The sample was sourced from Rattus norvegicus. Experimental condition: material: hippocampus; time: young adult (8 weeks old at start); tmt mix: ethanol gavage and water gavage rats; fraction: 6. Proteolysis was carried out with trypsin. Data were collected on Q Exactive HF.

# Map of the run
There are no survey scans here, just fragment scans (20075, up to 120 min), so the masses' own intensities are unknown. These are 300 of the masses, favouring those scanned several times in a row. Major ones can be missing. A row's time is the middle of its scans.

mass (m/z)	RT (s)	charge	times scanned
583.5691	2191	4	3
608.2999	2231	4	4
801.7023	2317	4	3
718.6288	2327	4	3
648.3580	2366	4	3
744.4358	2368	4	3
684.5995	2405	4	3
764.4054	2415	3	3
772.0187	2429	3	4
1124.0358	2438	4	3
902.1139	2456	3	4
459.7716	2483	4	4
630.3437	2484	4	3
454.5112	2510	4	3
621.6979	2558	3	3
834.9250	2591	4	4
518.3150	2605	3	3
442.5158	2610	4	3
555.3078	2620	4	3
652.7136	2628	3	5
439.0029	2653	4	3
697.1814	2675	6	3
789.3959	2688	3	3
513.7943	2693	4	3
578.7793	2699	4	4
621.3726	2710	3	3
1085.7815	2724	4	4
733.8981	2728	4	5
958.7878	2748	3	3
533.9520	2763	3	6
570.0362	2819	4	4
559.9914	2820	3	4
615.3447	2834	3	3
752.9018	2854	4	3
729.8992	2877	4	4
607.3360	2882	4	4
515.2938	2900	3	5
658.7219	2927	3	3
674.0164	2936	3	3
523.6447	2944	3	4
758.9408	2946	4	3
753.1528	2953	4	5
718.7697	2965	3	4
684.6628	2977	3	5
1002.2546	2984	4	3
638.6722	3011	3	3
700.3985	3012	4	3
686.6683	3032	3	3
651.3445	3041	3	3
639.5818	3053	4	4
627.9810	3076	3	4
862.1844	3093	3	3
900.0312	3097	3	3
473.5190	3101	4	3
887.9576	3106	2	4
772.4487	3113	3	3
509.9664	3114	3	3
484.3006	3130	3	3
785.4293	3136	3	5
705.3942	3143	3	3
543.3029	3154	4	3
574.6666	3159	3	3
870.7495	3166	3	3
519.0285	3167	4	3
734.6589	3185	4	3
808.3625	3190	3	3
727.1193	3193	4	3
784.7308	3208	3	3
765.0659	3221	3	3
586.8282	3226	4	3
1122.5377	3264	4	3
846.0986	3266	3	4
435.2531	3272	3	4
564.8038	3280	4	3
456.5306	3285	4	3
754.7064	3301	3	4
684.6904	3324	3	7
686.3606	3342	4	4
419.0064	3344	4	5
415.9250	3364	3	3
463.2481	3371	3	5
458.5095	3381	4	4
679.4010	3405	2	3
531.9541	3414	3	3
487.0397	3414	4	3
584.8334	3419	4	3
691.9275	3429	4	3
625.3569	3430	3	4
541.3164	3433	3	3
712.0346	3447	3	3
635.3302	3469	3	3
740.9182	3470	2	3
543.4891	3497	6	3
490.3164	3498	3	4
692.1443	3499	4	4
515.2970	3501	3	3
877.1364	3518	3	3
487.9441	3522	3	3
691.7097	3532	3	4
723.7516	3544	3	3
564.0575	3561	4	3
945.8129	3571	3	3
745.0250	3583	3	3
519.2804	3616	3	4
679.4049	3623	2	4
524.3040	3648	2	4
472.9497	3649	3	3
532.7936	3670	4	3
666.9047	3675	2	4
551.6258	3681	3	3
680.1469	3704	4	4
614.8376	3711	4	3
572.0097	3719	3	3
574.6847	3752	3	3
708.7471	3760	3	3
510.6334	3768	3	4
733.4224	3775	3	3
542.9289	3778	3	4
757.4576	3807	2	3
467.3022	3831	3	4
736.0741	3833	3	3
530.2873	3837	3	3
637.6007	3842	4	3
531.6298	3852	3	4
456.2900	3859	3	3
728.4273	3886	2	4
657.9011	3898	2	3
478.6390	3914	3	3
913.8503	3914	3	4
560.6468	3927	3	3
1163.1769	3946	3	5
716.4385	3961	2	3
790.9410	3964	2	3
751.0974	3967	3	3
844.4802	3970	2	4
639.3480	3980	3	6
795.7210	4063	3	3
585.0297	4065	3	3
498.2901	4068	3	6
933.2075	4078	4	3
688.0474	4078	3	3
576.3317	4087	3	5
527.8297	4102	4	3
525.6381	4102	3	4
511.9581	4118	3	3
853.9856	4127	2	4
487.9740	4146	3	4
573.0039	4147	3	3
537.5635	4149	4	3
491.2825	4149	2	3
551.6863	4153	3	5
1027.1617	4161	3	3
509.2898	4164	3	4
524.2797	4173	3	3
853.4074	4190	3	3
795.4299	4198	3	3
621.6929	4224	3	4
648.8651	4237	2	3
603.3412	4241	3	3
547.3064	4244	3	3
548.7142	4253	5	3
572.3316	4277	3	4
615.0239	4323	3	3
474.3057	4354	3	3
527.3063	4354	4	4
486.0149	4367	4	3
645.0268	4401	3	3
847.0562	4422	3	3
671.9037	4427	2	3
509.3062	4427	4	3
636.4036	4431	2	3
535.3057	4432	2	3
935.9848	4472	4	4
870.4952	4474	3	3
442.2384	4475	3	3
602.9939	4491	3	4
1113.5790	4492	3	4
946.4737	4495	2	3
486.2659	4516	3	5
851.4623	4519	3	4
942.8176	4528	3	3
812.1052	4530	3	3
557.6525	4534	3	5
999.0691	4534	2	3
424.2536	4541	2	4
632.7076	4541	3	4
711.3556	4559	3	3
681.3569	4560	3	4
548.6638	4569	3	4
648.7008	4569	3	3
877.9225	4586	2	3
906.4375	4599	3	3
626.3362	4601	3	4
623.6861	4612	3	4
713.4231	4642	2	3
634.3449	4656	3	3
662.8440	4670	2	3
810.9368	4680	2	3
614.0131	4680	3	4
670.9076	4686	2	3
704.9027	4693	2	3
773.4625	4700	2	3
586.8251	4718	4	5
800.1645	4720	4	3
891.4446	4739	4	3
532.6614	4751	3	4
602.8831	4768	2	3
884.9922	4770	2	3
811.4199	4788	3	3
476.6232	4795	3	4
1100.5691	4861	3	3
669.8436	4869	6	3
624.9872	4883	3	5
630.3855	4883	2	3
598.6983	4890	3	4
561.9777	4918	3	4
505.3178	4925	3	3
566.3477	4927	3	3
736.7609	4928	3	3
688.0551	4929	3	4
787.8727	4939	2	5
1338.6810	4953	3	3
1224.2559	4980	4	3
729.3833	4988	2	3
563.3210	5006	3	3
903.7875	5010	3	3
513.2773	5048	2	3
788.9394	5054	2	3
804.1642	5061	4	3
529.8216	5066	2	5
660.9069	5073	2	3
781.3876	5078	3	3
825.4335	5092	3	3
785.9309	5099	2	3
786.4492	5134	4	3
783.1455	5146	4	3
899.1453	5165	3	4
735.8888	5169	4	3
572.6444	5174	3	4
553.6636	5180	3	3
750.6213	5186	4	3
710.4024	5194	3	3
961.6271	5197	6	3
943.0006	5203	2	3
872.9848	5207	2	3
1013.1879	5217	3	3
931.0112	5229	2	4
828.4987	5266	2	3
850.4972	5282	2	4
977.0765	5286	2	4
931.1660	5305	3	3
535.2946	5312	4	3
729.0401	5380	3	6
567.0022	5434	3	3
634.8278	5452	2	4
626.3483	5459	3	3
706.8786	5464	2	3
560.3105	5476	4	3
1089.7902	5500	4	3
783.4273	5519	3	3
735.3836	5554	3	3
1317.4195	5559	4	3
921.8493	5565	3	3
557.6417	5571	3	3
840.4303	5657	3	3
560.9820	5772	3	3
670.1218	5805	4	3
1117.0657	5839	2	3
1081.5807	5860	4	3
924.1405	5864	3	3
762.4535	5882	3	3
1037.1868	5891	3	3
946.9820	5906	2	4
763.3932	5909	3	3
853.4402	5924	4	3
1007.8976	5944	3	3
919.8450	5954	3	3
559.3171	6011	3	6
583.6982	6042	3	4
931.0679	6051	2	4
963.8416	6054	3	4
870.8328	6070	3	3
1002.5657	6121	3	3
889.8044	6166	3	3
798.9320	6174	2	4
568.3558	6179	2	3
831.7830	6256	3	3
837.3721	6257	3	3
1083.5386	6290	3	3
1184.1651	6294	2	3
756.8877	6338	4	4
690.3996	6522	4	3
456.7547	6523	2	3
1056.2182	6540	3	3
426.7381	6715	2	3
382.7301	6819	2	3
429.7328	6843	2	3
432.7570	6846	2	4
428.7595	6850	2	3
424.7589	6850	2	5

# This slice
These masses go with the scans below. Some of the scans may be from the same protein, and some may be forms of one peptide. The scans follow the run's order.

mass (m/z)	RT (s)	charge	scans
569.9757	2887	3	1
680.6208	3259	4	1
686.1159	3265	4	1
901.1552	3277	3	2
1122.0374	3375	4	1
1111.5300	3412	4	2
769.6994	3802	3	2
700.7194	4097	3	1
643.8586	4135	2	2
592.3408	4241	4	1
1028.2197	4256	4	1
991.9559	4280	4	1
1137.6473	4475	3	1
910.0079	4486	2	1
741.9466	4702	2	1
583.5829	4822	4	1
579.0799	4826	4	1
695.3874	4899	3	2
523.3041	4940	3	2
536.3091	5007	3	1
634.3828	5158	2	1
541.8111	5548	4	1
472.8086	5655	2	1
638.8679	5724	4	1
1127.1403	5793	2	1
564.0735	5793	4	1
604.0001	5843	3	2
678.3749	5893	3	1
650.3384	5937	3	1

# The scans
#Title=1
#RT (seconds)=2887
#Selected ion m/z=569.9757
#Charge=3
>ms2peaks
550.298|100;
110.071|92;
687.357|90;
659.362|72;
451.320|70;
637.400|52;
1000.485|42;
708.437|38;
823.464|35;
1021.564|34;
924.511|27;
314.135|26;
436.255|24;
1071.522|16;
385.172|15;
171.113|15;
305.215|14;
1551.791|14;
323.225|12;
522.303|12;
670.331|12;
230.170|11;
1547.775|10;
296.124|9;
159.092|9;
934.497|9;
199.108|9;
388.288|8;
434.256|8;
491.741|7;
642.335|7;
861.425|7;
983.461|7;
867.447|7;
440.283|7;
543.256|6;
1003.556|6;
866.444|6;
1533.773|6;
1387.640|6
Peptide candidates: unassigned

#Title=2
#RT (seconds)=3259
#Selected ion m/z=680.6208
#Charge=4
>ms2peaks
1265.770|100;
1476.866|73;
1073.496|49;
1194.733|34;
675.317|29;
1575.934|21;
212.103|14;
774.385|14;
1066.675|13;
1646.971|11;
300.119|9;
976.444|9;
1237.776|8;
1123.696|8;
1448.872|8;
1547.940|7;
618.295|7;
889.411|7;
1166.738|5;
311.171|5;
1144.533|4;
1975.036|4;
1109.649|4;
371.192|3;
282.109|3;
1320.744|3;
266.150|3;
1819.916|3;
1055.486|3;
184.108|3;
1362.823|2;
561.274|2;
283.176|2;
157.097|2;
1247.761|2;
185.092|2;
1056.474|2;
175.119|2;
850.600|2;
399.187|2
Peptide candidates: {"[TMTpro]-IK[TMTpro]TDGAAPNVAPSDVGGGGGTNR": "99%"}
Fragment ions: 157.10: internal VG; 175.12: y1; 184.11: internal PN-CO; 185.09: internal PS; 212.10: internal PN; 282.11: internal PSD-H2O; 300.12: internal PSD; 311.17: internal PNV; 399.19: internal PSDV; 561.27: y6; 618.30: y7; 675.32: y8; 774.39: y9; 850.60: b2; 889.41: y10; 976.44: y11; 1055.49: y12-H2O; 1056.47: y12-NH3; 1066.68: b4; 1073.50: y12; 1123.70: b5; 1144.53: y13; 1166.74: a6; 1194.73: b6; 1237.78: a7; 1247.76: b7-H2O; 1265.77: b7; 1362.82: b8; 1448.87: a9; 1476.87: b9; 1547.94: a10; 1575.93: b10; 1646.97: b11

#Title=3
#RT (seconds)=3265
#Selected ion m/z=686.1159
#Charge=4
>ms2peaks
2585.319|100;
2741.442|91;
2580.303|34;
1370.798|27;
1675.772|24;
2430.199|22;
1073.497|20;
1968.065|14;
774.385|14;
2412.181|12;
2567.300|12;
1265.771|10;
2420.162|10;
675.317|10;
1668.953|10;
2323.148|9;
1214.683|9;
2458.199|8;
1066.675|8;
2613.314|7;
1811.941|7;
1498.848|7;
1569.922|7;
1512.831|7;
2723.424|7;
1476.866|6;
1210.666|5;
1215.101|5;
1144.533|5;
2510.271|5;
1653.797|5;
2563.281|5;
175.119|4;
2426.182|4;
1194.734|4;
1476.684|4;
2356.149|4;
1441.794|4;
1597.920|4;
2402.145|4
Peptide candidates: no confident match

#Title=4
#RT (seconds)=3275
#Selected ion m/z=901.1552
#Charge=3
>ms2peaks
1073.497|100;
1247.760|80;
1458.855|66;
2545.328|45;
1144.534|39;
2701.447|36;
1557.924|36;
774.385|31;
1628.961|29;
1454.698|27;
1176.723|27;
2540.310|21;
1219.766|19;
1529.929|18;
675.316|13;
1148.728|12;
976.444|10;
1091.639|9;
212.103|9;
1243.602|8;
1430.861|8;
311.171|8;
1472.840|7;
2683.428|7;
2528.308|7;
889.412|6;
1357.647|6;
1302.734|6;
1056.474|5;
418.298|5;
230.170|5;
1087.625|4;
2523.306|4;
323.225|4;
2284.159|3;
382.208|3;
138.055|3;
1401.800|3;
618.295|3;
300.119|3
Against scan 2, this peptide measures about 18.01 Da lighter. Recurring here: that scan's y7, y8, y9, y10, y11, y12 and y13. Shifted by that mass: scan 2's b6 to 1176.72, b7 to 1247.76, b9 to 1458.86, b10 to 1557.92, b11 to 1628.96.
Peptide candidates: {"[TMTpro]-IK[TMTpro]T[Dehydrated]DGAAPNVAPSDVGGGGGTNR": "50%", "[TMTpro]-IK[TMTpro]TD[Dehydrated]GAAPNVAPSDVGGGGGTNR": "40%"}
Too few site-determining ions to place the modification firmly.
Fragment ions, taking the likeliest candidate: 212.10: internal PN; 300.12: internal PSD; 311.17: internal PNV; 382.21: internal APNV; 418.30: b1; 618.30: y7; 675.32: y8; 774.39: y9; 889.41: y10; 976.44: y11; 1056.47: y12-NH3; 1073.50: y12; 1144.53: y13; 1148.73: a6; 1176.72: b6; 1219.77: a7; 1243.60: y14; 1247.76: b7; 1357.65: y15; 1430.86: a9; 1454.70: y16; 1458.86: b9; 1529.93: a10; 1557.92: b10; 1628.96: b11; 2284.16: y22; 2701.45: p

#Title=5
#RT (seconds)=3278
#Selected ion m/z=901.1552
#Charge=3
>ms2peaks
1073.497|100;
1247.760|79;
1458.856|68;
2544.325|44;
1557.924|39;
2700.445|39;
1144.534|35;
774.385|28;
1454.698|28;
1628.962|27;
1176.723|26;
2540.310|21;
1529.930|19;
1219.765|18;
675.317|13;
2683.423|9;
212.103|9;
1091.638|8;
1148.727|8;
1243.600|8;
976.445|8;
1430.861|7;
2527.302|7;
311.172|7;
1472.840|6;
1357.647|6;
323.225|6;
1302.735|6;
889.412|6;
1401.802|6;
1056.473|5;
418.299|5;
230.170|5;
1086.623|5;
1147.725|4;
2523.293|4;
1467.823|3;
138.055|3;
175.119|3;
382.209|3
Compared with scan 2, this peptide measures about 18.01 Da lighter. Recurring here: scan 2's y1, y8, y9, y10, y11, y12 and y13. Shifted by that mass: that scan's b6 to 1176.72, b7 to 1247.76, b9 to 1458.86, b10 to 1557.92, b11 to 1628.96.
Peptide candidates: {"[TMTpro]-IK[TMTpro]T[Dehydrated]DGAAPNVAPSDVGGGGGTNR": "50%", "[TMTpro]-IK[TMTpro]TD[Dehydrated]GAAPNVAPSDVGGGGGTNR": "40%"}
Too few site-determining ions to place the modification firmly.
Fragment ions, taking the likeliest candidate: 175.12: y1; 212.10: internal PN; 311.17: internal PNV; 382.21: internal APNV; 418.30: b1; 675.32: y8; 774.39: y9; 889.41: y10; 976.45: y11; 1056.47: y12-NH3; 1073.50: y12; 1144.53: y13; 1148.73: a6; 1176.72: b6; 1219.77: a7; 1243.60: y14; 1247.76: b7; 1357.65: y15; 1430.86: a9; 1454.70: y16; 1458.86: b9; 1529.93: a10; 1557.92: b10; 1628.96: b11

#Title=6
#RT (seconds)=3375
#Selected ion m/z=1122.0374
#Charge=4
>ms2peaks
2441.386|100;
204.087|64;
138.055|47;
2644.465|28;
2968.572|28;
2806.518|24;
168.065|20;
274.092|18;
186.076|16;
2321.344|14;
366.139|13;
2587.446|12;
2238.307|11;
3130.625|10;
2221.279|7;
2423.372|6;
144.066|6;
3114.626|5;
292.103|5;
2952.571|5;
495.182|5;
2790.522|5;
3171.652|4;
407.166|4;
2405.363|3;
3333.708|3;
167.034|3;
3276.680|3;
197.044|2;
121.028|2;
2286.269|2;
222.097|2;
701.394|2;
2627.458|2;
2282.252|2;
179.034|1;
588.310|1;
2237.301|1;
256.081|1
Peptide candidates: no reliable match

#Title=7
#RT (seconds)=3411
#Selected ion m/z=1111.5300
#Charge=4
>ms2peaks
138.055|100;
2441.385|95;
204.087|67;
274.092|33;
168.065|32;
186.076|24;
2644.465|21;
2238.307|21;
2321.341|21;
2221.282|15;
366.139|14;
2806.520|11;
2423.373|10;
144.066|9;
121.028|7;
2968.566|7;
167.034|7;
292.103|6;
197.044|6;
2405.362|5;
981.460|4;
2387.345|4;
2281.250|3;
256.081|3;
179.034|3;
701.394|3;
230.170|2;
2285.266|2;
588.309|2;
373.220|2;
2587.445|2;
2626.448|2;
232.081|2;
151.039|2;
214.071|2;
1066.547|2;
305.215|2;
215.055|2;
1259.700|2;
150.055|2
Peptide candidates: {"[TMTpro]-GK[TMTpro]ANSTGTLVITNPTR, glycosylated (about 2205 Da of glycan, composition uncertain)": "90%"}
Fragment ions: 138.06: HexNAc fragment oxonium; 144.07: HexNAc fragment oxonium; 168.07: HexNAc-2H2O oxonium; 186.08: HexNAc-H2O oxonium; 204.09: HexNAc oxonium; 274.09: NeuAc-H2O oxonium; 292.10: NeuAc oxonium; 305.22: intact tag; 366.14: HexHexNAc oxonium; 373.22: y3; 588.31: y5; 701.39: y6; 1259.70: y12; 2238.31: Y0; 2441.39: Y1; 2644.47: Y2; 2806.52: Y3; 2968.57: Y4

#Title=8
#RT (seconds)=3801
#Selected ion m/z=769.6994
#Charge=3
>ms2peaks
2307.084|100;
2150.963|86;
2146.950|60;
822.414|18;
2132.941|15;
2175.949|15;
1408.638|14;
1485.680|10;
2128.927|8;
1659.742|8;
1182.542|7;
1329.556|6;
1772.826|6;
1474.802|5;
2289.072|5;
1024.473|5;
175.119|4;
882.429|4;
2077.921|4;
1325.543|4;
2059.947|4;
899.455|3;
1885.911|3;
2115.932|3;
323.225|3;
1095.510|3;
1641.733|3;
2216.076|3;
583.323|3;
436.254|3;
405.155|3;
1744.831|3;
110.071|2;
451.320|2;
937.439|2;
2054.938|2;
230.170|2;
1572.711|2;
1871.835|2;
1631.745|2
Peptide candidates: {"[TMTpro]-MFC[Carbamidomethyl]RPESASDSSLLC[Carbamidomethyl]SR": "99%"}
Fragment ions: 175.12: y1; 405.16: y3-NH3; 436.25: b1; 583.32: b2; 822.41: y7; 882.43: b4-NH3; 899.46: b4; 937.44: y8; 1024.47: y9; 1095.51: y10; 1182.54: y11; 1408.64: y13; 1485.68: b10; 1572.71: b11; 1631.75: a12; 1641.73: b12-H2O; 1659.74: b12; 1744.83: a13; 1772.83: b13; 1871.84: y16; 1885.91: b14; 2115.93: b16-NH3; 2307.08: p

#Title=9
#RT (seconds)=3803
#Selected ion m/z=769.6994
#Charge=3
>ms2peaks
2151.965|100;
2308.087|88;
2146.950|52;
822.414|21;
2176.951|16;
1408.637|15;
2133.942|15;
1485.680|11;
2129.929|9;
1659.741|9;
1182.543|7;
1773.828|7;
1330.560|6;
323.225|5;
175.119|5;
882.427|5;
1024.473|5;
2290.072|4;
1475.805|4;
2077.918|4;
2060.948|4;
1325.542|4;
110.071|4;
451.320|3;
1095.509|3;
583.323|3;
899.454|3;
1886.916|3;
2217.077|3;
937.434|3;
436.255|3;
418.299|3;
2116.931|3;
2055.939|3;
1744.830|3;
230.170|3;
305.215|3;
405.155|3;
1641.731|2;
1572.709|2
Same precursor as scan 8 and at about the same time. Recurring here: scan 8's b12, y1, y7, y8, y9, y10, y11 and y13.
Peptide candidates: {"[TMTpro]-MFC[Carbamidomethyl]RPESASDSSLLC[Carbamidomethyl]SR": "99%"}
Fragment ions: 175.12: y1; 305.22: intact tag; 405.16: y3-NH3; 436.26: b1; 583.32: b2; 822.41: y7; 882.43: b4-NH3; 899.45: b4; 937.43: y8; 1024.47: y9; 1095.51: y10; 1182.54: y11; 1408.64: y13; 1485.68: b10; 1572.71: b11; 1641.73: b12-H2O; 1659.74: b12

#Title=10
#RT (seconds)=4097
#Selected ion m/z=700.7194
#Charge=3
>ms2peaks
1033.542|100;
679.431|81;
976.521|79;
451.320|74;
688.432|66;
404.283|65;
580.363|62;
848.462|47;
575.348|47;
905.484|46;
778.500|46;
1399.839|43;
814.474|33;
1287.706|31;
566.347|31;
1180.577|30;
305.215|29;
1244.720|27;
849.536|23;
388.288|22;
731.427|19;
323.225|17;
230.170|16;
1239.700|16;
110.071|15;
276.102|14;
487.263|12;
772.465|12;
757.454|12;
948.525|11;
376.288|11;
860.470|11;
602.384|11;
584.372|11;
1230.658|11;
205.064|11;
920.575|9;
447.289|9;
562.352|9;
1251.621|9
Peptide candidates: {"[TMTpro]-AAQLC[Carbamidomethyl]GAGM[Oxidation]AAVVEK[TMTpro]": "99%"}
Fragment ions: 205.06: internal GM[Oxidation]; 276.10: internal AGM[Oxidation]; 305.22: intact tag; 447.29: b2; 451.32: y1; 562.35: y2-H2O; 575.35: b3; 580.36: y2; 679.43: y3; 688.43: b4; 778.50: y4; 848.46: b5; 849.54: y5; 905.48: b6; 920.58: y6; 948.53: a7; 976.52: b7; 1033.54: b8; 1180.58: b9; 1251.62: b10

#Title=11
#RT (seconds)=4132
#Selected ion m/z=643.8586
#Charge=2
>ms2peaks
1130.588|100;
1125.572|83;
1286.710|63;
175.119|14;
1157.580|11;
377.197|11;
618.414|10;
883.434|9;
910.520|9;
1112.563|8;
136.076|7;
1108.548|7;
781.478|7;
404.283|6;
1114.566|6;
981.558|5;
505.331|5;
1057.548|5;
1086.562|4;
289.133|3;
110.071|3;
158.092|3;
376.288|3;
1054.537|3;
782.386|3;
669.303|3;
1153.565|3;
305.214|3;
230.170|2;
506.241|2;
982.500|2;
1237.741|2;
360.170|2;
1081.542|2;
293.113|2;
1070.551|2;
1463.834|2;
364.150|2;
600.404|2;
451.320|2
Peptide candidates: {"[TMTpro]-VTIYEAMR": "99%"}
Fragment ions: 136.08: imm. Y; 158.09: y1-NH3; 175.12: y1; 289.13: y2-NH3; 305.21: intact tag; 360.17: y3-NH3; 364.15: internal YEA; 376.29: a1; 377.20: y3; 404.28: b1; 505.33: b2; 506.24: y4; 600.40: b3-H2O; 618.41: b3; 669.30: y5; 781.48: b4; 782.39: y6; 883.43: y7; 910.52: b5; 981.56: b6; 1286.71: p

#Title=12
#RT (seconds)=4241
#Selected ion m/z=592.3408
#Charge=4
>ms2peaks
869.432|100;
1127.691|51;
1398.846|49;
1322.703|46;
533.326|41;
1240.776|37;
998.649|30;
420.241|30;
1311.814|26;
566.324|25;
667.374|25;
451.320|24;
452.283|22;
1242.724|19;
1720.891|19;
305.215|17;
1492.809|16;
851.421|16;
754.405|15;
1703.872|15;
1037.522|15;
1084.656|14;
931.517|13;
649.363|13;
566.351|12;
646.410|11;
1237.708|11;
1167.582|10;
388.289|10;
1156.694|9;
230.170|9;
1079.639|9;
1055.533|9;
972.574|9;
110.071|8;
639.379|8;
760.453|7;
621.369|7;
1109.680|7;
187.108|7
Peptide candidates: {"[TMTpro]-FNTSDVSAIEK[TMTpro]DK[TMTpro]": "99%"}
Fragment ions: 187.11: internal VS; 305.22: intact tag; 451.32: y1; 452.28: b1; 566.32: b2; 566.35: y2; 639.38: a3; 649.36: b3-H2O; 667.37: b3; 754.41: b4; 851.42: b5-H2O; 869.43: b5; 998.65: y3; 1037.52: b7-H2O; 1055.53: b7; 1109.68: y4-H2O; 1127.69: y4; 1240.78: y5; 1311.81: y6; 1398.85: y7

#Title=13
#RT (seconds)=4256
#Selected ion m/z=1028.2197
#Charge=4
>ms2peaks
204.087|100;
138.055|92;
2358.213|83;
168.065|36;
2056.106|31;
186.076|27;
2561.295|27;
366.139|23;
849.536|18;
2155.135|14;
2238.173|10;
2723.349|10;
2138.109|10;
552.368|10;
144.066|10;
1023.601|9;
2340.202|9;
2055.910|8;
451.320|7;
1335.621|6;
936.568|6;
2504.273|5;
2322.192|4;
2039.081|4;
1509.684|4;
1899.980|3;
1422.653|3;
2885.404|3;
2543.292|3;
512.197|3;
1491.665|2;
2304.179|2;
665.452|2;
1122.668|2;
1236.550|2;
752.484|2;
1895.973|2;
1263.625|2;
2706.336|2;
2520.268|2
Peptide candidates: {"[TMTpro]-GNYSC[Carbamidomethyl]FVSSPSITK[TMTpro] carrying about 1955 Da of N-glycan of unsettled composition": "90%"}
Fragment ions: 138.06: HexNAc fragment oxonium; 144.07: HexNAc fragment oxonium; 168.07: HexNAc-2H2O oxonium; 186.08: HexNAc-H2O oxonium; 204.09: HexNAc oxonium; 366.14: HexHexNAc oxonium; 451.32: y1; 552.37: y2; 665.45: y3; 752.48: y4; 849.54: y5; 936.57: y6; 1023.60: y7; 1122.67: y8; 2155.14: Y0; 2358.21: Y1; 2561.30: Y2; 2723.35: Y3; 2885.40: Y4

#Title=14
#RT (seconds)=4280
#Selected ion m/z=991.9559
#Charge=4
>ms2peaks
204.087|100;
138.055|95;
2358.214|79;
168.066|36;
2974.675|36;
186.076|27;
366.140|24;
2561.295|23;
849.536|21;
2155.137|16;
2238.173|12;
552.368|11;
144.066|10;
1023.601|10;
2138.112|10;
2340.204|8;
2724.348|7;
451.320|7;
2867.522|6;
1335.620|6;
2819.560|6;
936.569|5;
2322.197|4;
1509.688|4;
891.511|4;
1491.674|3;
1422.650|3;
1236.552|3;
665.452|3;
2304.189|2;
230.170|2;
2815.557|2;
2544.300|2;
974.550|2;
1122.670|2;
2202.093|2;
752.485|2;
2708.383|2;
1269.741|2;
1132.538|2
Peptide candidates: {"[TMTpro]-GN[Glycan:HexNAc5Hex4Fuc1]YSC[Carbamidomethyl]FVSSPSITK[TMTpro]": "90%"}
Fragment ions: 138.06: HexNAc fragment oxonium; 144.07: HexNAc fragment oxonium; 168.07: HexNAc-2H2O oxonium; 186.08: HexNAc-H2O oxonium; 204.09: HexNAc oxonium; 366.14: HexHexNAc oxonium; 451.32: y1; 552.37: y2; 665.45: y3; 752.49: y4; 849.54: y5; 936.57: y6; 1023.60: y7; 1122.67: y8; 1132.54: b7; 1269.74: y9; 2155.14: Y0; 2358.21: Y1; 2561.30: Y2

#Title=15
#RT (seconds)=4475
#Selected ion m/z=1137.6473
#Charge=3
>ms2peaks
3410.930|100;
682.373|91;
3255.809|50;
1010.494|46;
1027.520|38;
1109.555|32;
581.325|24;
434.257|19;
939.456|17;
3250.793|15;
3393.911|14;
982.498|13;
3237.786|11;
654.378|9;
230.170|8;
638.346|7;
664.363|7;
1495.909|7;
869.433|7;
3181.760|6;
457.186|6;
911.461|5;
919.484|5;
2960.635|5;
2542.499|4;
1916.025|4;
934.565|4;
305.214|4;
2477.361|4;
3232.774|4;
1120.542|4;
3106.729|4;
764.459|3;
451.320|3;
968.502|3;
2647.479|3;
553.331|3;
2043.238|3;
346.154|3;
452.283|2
Relative to scan 12, the neutral mass is about 1044.59 Da heavier. Recurring here: scan 12's b1, b5 and y1. Moved by the same mass: scan 12's y3 to 2043.24 (y10 here).
Peptide candidates: {"[TMTpro]-FNTSDVSAIEK[TMTpro]DK[TMTpro]EGIQNAK[TMTpro]": "90%"}
Fragment ions: 305.21: intact tag; 451.32: y1; 452.28: b1; 764.46: y4; 869.43: b5; 934.57: y6; 968.50: b6; 1495.91: y8; 1916.03: b12; 2043.24: y10; 2477.36: b14; 2542.50: y15; 2647.48: b16; 2960.64: b19; 3410.93: p

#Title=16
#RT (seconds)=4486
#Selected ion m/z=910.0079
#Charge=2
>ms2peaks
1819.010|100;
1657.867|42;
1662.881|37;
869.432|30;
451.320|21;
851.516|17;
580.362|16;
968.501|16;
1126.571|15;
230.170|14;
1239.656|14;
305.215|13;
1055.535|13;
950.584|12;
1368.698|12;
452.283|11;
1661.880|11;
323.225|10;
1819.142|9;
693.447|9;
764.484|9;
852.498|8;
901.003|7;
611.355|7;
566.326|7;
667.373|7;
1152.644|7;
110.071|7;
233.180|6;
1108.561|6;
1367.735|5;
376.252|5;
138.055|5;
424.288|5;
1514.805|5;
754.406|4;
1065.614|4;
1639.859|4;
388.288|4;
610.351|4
Compared with scan 12, the neutral mass is about 547.33 Da lighter. The peaks in common include scan 12's b1, b2, b3, b4, b5, b7 and y1. Shifted by that mass: that scan's y4 to 580.36 (y2 here), y5 to 693.45 (y3 here), y6 to 764.48 (y4 here), y7 to 851.52 (y5 here).
Peptide candidates: {"[TMTpro]-FNTSDVSAIEK[TMTpro]": "99%"}
Fragment ions: 305.22: intact tag; 424.29: a1; 451.32: y1; 452.28: b1; 566.33: b2; 580.36: y2; 667.37: b3; 693.45: y3; 754.41: b4; 764.48: y4; 851.52: y5; 869.43: b5; 901.00: p-H2O^2+; 950.58: y6; 968.50: b6; 1055.54: b7; 1065.61: y7; 1108.56: b8-H2O; 1126.57: b8; 1152.64: y8; 1239.66: b9; 1367.74: y10; 1368.70: b10; 1819.01: p

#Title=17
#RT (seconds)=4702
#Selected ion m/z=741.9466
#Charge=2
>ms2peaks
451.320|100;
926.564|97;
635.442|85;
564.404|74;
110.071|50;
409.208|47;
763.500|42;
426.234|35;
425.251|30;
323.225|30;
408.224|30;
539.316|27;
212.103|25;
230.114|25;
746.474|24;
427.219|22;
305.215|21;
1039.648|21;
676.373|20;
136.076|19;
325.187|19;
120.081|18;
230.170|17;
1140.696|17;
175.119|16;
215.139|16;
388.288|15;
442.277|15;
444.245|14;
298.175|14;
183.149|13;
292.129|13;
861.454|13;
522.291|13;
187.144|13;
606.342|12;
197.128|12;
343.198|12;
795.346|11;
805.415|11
Peptide candidates: {"QTLTIYQALK[TMTpro]": "99%"}
Fragment ions: 136.08: imm. Y; 187.14: internal TL-CO; 197.13: internal TL-H2O; 212.10: b2-H2O; 215.14: internal TL; 230.11: b2; 292.13: internal YQ; 305.22: intact tag; 325.19: b3-H2O; 343.20: b3; 426.23: b4-H2O; 427.22: b4-NH3; 444.25: b4; 451.32: y1; 539.32: b5-H2O; 564.40: y2; 635.44: y3; 746.47: y4-NH3; 763.50: y4; 926.56: y5; 1039.65: y6; 1140.70: y7

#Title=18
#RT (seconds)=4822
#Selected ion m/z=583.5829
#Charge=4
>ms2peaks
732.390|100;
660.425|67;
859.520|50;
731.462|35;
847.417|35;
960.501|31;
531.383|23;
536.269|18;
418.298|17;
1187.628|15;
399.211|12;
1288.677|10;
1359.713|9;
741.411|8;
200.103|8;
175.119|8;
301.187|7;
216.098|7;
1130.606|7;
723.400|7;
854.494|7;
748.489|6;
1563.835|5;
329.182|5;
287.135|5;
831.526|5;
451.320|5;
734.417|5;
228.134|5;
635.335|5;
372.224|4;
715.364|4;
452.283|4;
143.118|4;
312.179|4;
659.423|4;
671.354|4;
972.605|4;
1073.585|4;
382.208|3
Peptide candidates: {"[TMTpro]-LLEAQIATGGIIDPVHSHR": "99%"}
Fragment ions: 175.12: y1; 200.10: internal AQ; 216.10: internal TGG; 228.13: internal GGI; 287.14: internal ATGG; 312.18: y2; 329.18: internal TGGI; 399.21: y3; 418.30: b1; 531.38: b2; 536.27: y4; 635.34: y5; 660.43: b3; 671.35: y13-H2O^2+; 715.36: y6-NH3; 731.46: b4; 732.39: y6; 831.53: a5; 847.42: y7; 859.52: b5; 960.50: y8; 972.61: b6; 1073.59: y9; 1130.61: y10; 1187.63: y11; 1288.68: y12; 1359.71: y13

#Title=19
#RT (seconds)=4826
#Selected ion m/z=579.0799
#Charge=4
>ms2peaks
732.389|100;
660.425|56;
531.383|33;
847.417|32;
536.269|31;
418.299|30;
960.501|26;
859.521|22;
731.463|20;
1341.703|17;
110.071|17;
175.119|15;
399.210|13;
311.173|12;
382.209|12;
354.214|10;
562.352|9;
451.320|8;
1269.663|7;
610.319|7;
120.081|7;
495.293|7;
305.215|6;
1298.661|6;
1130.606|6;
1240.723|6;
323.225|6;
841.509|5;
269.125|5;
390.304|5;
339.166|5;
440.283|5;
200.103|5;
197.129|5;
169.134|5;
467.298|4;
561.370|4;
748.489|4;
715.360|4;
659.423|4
Compared with scan 18, the neutral mass is about 18.01 Da lighter. Shared peaks include scan 18's b5, y1, y3, y4, y6, y7, y8 and y10. Moved by the same mass: scan 18's y13 to 1341.70.
Peptide candidates: {"[TMTpro]-LLEAQIAT[Dehydrated]GGIIDPVHSHR": "85%", "another sequence or form": "15%"}
Fragment ions: 110.07: imm. H; 169.13: internal PV-CO; 175.12: y1; 197.13: internal PV; 200.10: internal AQ; 269.13: internal AT[Dehydrated]GG; 305.22: intact tag; 311.17: internal T[Dehydrated]GGI; 390.30: a1; 399.21: y3; 418.30: b1; 531.38: b2; 536.27: y4; 660.43: b3; 715.36: y6-NH3; 731.46: b4; 732.39: y6; 841.51: b5-H2O; 847.42: y7; 859.52: b5; 960.50: y8; 1130.61: y10; 1240.72: b10; 1341.70: y13

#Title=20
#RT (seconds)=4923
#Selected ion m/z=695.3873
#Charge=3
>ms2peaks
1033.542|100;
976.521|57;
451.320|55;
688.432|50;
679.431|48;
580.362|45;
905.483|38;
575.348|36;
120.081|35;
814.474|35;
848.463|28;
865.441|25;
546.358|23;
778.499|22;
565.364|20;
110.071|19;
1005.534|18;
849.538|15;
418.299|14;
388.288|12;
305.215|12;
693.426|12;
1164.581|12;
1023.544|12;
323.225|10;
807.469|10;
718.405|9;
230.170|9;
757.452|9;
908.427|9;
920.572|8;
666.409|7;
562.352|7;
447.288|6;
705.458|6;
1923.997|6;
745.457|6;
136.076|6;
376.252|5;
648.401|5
Compared with scan 10, this peptide measures about 16.00 Da lighter. Shared peaks include that scan's b7, b8, y1, y2, y3, y4, y5 and y6. Shifted by that mass: that scan's b9 to 1164.58.
Peptide candidates: {"[TMTpro]-AAQLC[Carbamidomethyl]GAGMAAVVEK[TMTpro]": "99%"}
Fragment ions: 305.22: intact tag; 376.25: b1; 447.29: b2; 451.32: y1; 562.35: y2-H2O; 575.35: b3; 580.36: y2; 679.43: y3; 688.43: b4; 778.50: y4; 848.46: b5; 849.54: y5; 905.48: b6; 920.57: y6; 976.52: b7; 1033.54: b8; 1164.58: b9

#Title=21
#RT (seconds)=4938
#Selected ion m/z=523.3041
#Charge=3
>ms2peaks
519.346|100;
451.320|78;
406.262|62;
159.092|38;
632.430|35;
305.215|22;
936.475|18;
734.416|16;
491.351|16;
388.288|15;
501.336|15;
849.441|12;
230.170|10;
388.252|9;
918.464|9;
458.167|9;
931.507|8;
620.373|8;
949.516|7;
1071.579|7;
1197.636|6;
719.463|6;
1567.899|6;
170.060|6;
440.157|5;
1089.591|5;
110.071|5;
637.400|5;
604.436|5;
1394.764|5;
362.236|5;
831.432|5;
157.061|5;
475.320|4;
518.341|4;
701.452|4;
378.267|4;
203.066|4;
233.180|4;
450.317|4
Peptide candidates: {"[TMTpro]-TILSDD[Dehydrated]WK[TMTpro]": "85%", "another sequence or form": "15%"}
Fragment ions: 159.09: imm. W; 203.07: internal SD; 305.22: intact tag; 378.27: a1; 406.26: b1; 451.32: y1; 491.35: a2; 501.34: b2-H2O; 519.35: b2; 604.44: a3; 620.37: y2-NH3; 632.43: b3; 637.40: y2; 701.45: b4-H2O; 719.46: b4; 734.42: y3; 831.43: y4-H2O; 849.44: y4; 918.46: y5-H2O; 931.51: b6; 936.48: y5; 1567.90: p

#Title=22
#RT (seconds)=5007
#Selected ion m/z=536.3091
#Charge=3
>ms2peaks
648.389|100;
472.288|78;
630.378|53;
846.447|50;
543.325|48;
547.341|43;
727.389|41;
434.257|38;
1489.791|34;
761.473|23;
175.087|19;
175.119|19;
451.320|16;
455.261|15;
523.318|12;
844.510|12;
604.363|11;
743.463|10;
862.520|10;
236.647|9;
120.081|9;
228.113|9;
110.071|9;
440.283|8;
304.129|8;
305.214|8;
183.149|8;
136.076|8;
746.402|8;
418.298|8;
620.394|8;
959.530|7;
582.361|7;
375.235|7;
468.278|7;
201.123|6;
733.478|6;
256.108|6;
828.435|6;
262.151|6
Peptide candidates: {"[TMTpro]-ELTITW[Oxidation]APLSR": "90%"}
Fragment ions: 175.12: y1; 201.12: internal LS; 236.65: y4^2+; 262.15: y2; 304.13: internal TW[Oxidation]; 305.21: intact tag; 375.24: y3; 434.26: b1; 455.26: y4-NH3; 472.29: y4; 543.33: y5; 547.34: b2; 620.39: a3; 630.38: b3-H2O; 648.39: b3; 727.39: y6-H2O; 733.48: a4; 743.46: b4-H2O; 761.47: b4; 828.44: y7-H2O; 844.51: b5-H2O; 846.45: y7; 862.52: b5; 959.53: y8

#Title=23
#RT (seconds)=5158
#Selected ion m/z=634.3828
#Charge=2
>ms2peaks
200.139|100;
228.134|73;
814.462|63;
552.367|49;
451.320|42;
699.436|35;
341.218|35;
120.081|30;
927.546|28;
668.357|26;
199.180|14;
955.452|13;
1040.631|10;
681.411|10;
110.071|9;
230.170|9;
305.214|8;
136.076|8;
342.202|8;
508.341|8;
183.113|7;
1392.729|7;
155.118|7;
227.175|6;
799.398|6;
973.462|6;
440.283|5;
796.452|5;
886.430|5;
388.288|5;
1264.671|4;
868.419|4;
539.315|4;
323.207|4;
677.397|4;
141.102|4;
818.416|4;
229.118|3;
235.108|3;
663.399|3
Peptide candidates: {"NILIDFTK[TMTpro]": "99%"}
Fragment ions: 120.08: imm. F; 199.18: internal IL-CO; 200.14: a2; 227.18: internal IL; 228.13: b2; 229.12: internal ID; 305.21: intact tag; 323.21: b3-H2O; 341.22: b3; 342.20: internal LID; 451.32: y1; 552.37: y2; 699.44: y3; 796.45: y4-H2O; 814.46: y4; 927.55: y5; 1040.63: y6

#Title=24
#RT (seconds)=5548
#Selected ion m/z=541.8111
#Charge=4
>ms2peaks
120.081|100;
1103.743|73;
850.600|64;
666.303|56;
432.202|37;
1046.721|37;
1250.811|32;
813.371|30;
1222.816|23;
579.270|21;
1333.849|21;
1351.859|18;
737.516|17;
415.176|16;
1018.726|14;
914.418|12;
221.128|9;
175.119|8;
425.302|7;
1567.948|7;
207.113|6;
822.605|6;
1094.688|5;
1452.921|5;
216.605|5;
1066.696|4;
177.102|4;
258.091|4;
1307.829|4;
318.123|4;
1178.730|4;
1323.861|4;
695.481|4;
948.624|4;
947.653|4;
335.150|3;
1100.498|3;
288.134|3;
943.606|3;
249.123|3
Peptide candidates: {"[TMTpro]-K[TMTpro]LPVGFTFSFPC[Carbamidomethyl]R": "99%"}
Fragment ions: 120.08: imm. F; 175.12: y1; 216.61: y3^2+; 221.13: internal FT-CO; 249.12: internal FT; 258.09: internal PC[Carbamidomethyl]; 318.12: y2-NH3; 335.15: y2; 415.18: y3-NH3; 432.20: y3; 579.27: y4; 666.30: y5; 737.52: b1; 813.37: y6; 822.61: a2; 850.60: b2; 914.42: y7; 947.65: b3; 1018.73: a4; 1046.72: b4; 1100.50: y9-H2O; 1103.74: b5; 1222.82: a6; 1250.81: b6; 1323.86: a7; 1333.85: b7-H2O; 1351.86: b7; 1567.95: b9-H2O

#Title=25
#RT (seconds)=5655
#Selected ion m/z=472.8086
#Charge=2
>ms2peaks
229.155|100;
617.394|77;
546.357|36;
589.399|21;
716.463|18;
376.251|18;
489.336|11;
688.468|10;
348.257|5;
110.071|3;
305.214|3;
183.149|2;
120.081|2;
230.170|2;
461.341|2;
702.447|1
Peptide candidates: {"[TMTpro]-VGILAPA": "55%", "another sequence or form": "45%"}
Fragment ions: 305.21: intact tag

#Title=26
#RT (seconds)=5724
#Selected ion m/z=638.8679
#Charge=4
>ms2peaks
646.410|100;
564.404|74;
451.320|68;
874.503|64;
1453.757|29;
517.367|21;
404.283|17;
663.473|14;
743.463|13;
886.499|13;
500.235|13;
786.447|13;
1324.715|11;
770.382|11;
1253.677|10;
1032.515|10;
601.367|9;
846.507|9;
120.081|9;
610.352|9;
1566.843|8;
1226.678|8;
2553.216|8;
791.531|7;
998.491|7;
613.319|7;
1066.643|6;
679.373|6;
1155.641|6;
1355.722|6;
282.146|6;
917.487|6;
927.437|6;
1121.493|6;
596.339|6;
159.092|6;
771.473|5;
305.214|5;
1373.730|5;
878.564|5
Peptide candidates: {"[TMTpro]-VLEPMPTTAEISTSGAVLK[TMTpro]": "99%"}
Fragment ions: 305.21: intact tag; 404.28: b1; 451.32: y1; 500.24: internal PTTAE; 517.37: b2; 564.40: y2; 613.32: internal PTTAEI; 646.41: b3; 663.47: y3; 743.46: b4; 791.53: y5; 846.51: a5; 874.50: b5; 878.56: y6; 1066.64: y8; 1155.64: b8-H2O; 1226.68: b9-H2O; 1355.72: b10-H2O; 1373.73: b10

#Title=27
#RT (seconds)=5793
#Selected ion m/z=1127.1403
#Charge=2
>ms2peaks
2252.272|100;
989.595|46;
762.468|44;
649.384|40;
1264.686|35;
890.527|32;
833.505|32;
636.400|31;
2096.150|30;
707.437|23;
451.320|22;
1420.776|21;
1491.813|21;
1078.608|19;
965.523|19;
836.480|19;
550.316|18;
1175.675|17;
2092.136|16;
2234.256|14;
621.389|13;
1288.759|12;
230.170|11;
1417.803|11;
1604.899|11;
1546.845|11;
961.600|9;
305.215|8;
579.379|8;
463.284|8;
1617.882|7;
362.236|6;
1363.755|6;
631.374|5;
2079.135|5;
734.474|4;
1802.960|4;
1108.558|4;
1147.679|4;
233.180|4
Peptide candidates: {"[TMTpro]-GTSVIAGVWLEEAGQK[TMTpro]": "99%"}
Fragment ions: 305.22: intact tag; 362.24: b1; 451.32: y1; 463.28: b2; 550.32: b3; 579.38: y2; 621.39: a4; 631.37: b4-H2O; 636.40: y3; 649.38: b4; 707.44: y4; 734.47: a5; 762.47: b5; 833.51: b6; 836.48: y5; 890.53: b7; 961.60: a8; 965.52: y6; 989.60: b8; 1078.61: y7; 1147.68: a9; 1175.68: b9; 1264.69: y8; 1288.76: b10; 1363.76: y9; 1417.80: b11; 1420.78: y10; 1491.81: y11; 1546.85: b12; 1604.90: y12; 1617.88: b13; 1802.96: b15

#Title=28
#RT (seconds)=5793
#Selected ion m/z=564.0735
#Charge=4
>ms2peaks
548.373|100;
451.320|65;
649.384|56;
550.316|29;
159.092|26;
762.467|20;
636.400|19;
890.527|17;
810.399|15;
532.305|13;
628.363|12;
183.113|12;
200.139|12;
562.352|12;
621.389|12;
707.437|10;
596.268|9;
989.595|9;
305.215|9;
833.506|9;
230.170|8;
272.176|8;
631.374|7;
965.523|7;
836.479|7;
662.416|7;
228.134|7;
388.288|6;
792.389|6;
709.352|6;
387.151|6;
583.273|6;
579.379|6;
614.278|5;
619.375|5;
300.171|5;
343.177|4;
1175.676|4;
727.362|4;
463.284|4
The same neutral mass as scan 27, in a different charge state and at about the same time. Shared peaks include scan 27's b8, b9, y1, y2, y3, y4, y5 and y6.
Peptide candidates: {"[TMTpro]-GTSVIAGVWLEEAGQK[TMTpro]": "99%"}
Fragment ions: 159.09: imm. W; 228.13: internal AGV; 272.18: internal WL-CO; 300.17: internal WL; 305.22: intact tag; 343.18: internal GVW; 387.15: internal EEAG; 451.32: y1; 463.28: b2; 532.31: b3-H2O; 550.32: b3; 562.35: y2-NH3; 579.38: y2; 619.38: y3-NH3; 621.39: a4; 631.37: b4-H2O; 636.40: y3; 649.38: b4; 707.44: y4; 762.47: b5; 833.51: b6; 836.48: y5; 890.53: b7; 965.52: y6; 989.60: b8; 1175.68: b9

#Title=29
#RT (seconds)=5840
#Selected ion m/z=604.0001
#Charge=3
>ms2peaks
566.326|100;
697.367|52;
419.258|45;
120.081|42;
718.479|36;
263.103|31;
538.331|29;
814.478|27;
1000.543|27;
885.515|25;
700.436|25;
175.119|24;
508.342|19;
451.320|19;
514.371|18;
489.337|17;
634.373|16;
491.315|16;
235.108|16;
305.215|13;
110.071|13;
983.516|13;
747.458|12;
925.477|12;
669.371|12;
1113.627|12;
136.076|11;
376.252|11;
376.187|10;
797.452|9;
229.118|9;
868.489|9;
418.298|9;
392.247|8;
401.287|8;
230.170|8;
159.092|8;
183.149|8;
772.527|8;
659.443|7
Peptide candidates: {"[TMTpro]-NFMLDANGELLIR": "99%"}
Fragment ions: 120.08: imm. F; 175.12: y1; 229.12: internal LD; 305.22: intact tag; 401.29: y3; 419.26: b1; 514.37: y4; 538.33: a2; 566.33: b2; 669.37: a3; 697.37: b3; 700.44: y6; 797.45: y7-NH3; 814.48: y7; 868.49: y8-NH3; 885.52: y8; 925.48: b5; 983.52: y9-NH3; 1000.54: y9; 1113.63: y10

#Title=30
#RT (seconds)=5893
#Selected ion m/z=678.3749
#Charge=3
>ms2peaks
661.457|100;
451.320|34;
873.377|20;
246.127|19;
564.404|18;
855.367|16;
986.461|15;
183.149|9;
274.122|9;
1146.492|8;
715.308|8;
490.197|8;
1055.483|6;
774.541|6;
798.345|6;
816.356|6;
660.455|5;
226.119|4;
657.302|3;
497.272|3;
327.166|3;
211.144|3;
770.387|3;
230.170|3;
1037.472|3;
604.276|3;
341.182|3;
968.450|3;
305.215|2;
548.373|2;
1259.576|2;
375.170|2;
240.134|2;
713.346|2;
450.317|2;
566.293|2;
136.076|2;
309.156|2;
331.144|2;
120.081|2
Peptide candidates: {"C[Carbamidomethyl]ITDPQTGLC[Carbamidomethyl]LLPLK[TMTpro]": "99%"}
Fragment ions: 183.15: internal LP-CO; 211.14: internal LP; 226.12: internal PQ; 246.13: a2; 274.12: b2; 305.22: intact tag; 309.16: internal PQT-H2O; 327.17: internal PQT; 331.14: internal GLC[Carbamidomethyl]; 375.17: b3; 451.32: y1; 490.20: b4; 497.27: internal PQTGL; 564.40: y2; 657.30: internal PQTGLC[Carbamidomethyl]; 661.46: y3; 715.31: b6; 774.54: y4; 798.35: b7-H2O; 816.36: b7; 855.37: b8-H2O; 873.38: b8; 968.45: b9-H2O; 986.46: b9; 1146.49: b10; 1259.58: b11

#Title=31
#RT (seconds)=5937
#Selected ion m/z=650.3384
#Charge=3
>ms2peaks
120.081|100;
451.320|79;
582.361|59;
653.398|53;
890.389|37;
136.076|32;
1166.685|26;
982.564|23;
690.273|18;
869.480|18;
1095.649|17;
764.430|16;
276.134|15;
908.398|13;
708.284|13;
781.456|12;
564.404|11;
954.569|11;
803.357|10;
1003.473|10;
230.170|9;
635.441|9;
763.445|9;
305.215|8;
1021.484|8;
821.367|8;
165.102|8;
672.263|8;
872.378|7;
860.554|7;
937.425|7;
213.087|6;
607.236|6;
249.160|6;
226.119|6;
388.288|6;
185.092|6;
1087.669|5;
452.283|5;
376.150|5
Peptide candidates: {"DPYSGSTISLFQAMK[TMTpro]": "98%"}
Fragment ions: 120.08: imm. F; 136.08: imm. Y; 185.09: a2; 213.09: b2; 276.13: internal FQ; 305.22: intact tag; 376.15: b3; 451.32: y1; 582.36: y2; 607.24: b6; 653.40: y3; 690.27: b7-H2O; 708.28: b7; 763.45: y4-H2O; 764.43: y4-NH3; 781.46: y4; 803.36: b8-H2O; 821.37: b8; 890.39: b9-H2O; 908.40: b9; 1003.47: b10-H2O; 1021.48: b10

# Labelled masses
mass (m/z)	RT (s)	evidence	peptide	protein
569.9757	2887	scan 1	unknown	-
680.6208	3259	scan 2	[TMTpro]-IK[TMTpro]TDGAAPNVAPSDVGGGGGTNR	Cntn1
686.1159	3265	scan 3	unknown	-
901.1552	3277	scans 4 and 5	[TMTpro]-IK[TMTpro]T[Dehydrated]DGAAPNVAPSDVGGGGGTNR (site uncertain)	Cntn1
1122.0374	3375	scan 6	unknown	-
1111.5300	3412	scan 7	[TMTpro]-GK[TMTpro]ANSTGTLVITNPTR, glycosylated (about 2205 Da of glycan, composition uncertain)	Cntn1
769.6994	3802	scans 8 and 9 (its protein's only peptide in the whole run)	[TMTpro]-MFC[Carbamidomethyl]RPESASDSSLLC[Carbamidomethyl]SR	Eogt (rests on one peptide)
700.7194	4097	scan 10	[TMTpro]-AAQLC[Carbamidomethyl]GAGM[Oxidation]AAVVEK[TMTpro]	Hk1
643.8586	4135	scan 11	[TMTpro]-VTIYEAMR	Plec
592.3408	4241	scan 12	[TMTpro]-FNTSDVSAIEK[TMTpro]DK[TMTpro]	Hk1
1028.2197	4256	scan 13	[TMTpro]-GNYSC[Carbamidomethyl]FVSSPSITK[TMTpro] carrying about 1955 Da of N-glycan of unsettled composition	Cntn1
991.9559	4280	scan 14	[TMTpro]-GN[Glycan:HexNAc5Hex4Fuc1]YSC[Carbamidomethyl]FVSSPSITK[TMTpro]	Cntn1
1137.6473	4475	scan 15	[TMTpro]-FNTSDVSAIEK[TMTpro]DK[TMTpro]EGIQNAK[TMTpro]	Hk1
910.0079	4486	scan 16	[TMTpro]-FNTSDVSAIEK[TMTpro]	Hk1
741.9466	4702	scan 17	QTLTIYQALK[TMTpro]	Plec
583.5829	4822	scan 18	[TMTpro]-LLEAQIATGGIIDPVHSHR	Plec
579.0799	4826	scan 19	[TMTpro]-LLEAQIAT[Dehydrated]GGIIDPVHSHR	Plec
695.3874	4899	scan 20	[TMTpro]-AAQLC[Carbamidomethyl]GAGMAAVVEK[TMTpro]	Hk1
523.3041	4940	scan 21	[TMTpro]-TILSDD[Dehydrated]WK[TMTpro]	Cntn1
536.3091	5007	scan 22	[TMTpro]-ELTITW[Oxidation]APLSR	Cntn1
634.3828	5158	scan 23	NILIDFTK[TMTpro]	Hk1 (or a close relative)
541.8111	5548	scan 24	[TMTpro]-K[TMTpro]LPVGFTFSFPC[Carbamidomethyl]R	Hk1
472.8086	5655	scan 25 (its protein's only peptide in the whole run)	[TMTpro]-VGILAPA (uncertain)	Centrobin, centrosomal BRCA2 interacting protein (Predicted), isoform CRA_a (A6HFP6), if the peptide is right (rests on one peptide)
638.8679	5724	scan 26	[TMTpro]-VLEPMPTTAEISTSGAVLK[TMTpro]	Cntn1
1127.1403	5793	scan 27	[TMTpro]-GTSVIAGVWLEEAGQK[TMTpro]	Plec
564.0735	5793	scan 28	[TMTpro]-GTSVIAGVWLEEAGQK[TMTpro]	Plec
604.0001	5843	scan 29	[TMTpro]-NFMLDANGELLIR	Cntn1
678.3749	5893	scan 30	C[Carbamidomethyl]ITDPQTGLC[Carbamidomethyl]LLPLK[TMTpro]	Plec
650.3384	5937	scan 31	DPYSGSTISLFQAMK[TMTpro]	Plec

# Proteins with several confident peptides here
- Scans 2, 4, 5, 7, 13, 14, 21, 22, 26 and 29: 7 peptides of Contactin-1 (Cntn1, Q63198). These scans cover residues 207-220, 278-296, 491-506, 561-573, 645-652 and 701-734 of its 1021 residues.
- Scans 10, 12, 15, 16, 20, 23 and 24: 6 peptides of Hexokinase-1 (Hk1, P05708). These scans cover residues 147-159, 334-353, 756-763 and 830-844 of its 918 residues. 1 of the peptides could also come from a close relative.
- Scans 11, 17, 18, 19, 27, 28, 30 and 31: 6 peptides of Plectin (Plec, P30427). These scans cover residues 2945-2963, 3162-3177, 3509-3516, 3578-3592, 3842-3851 and 4248-4262 of its 4687 residues.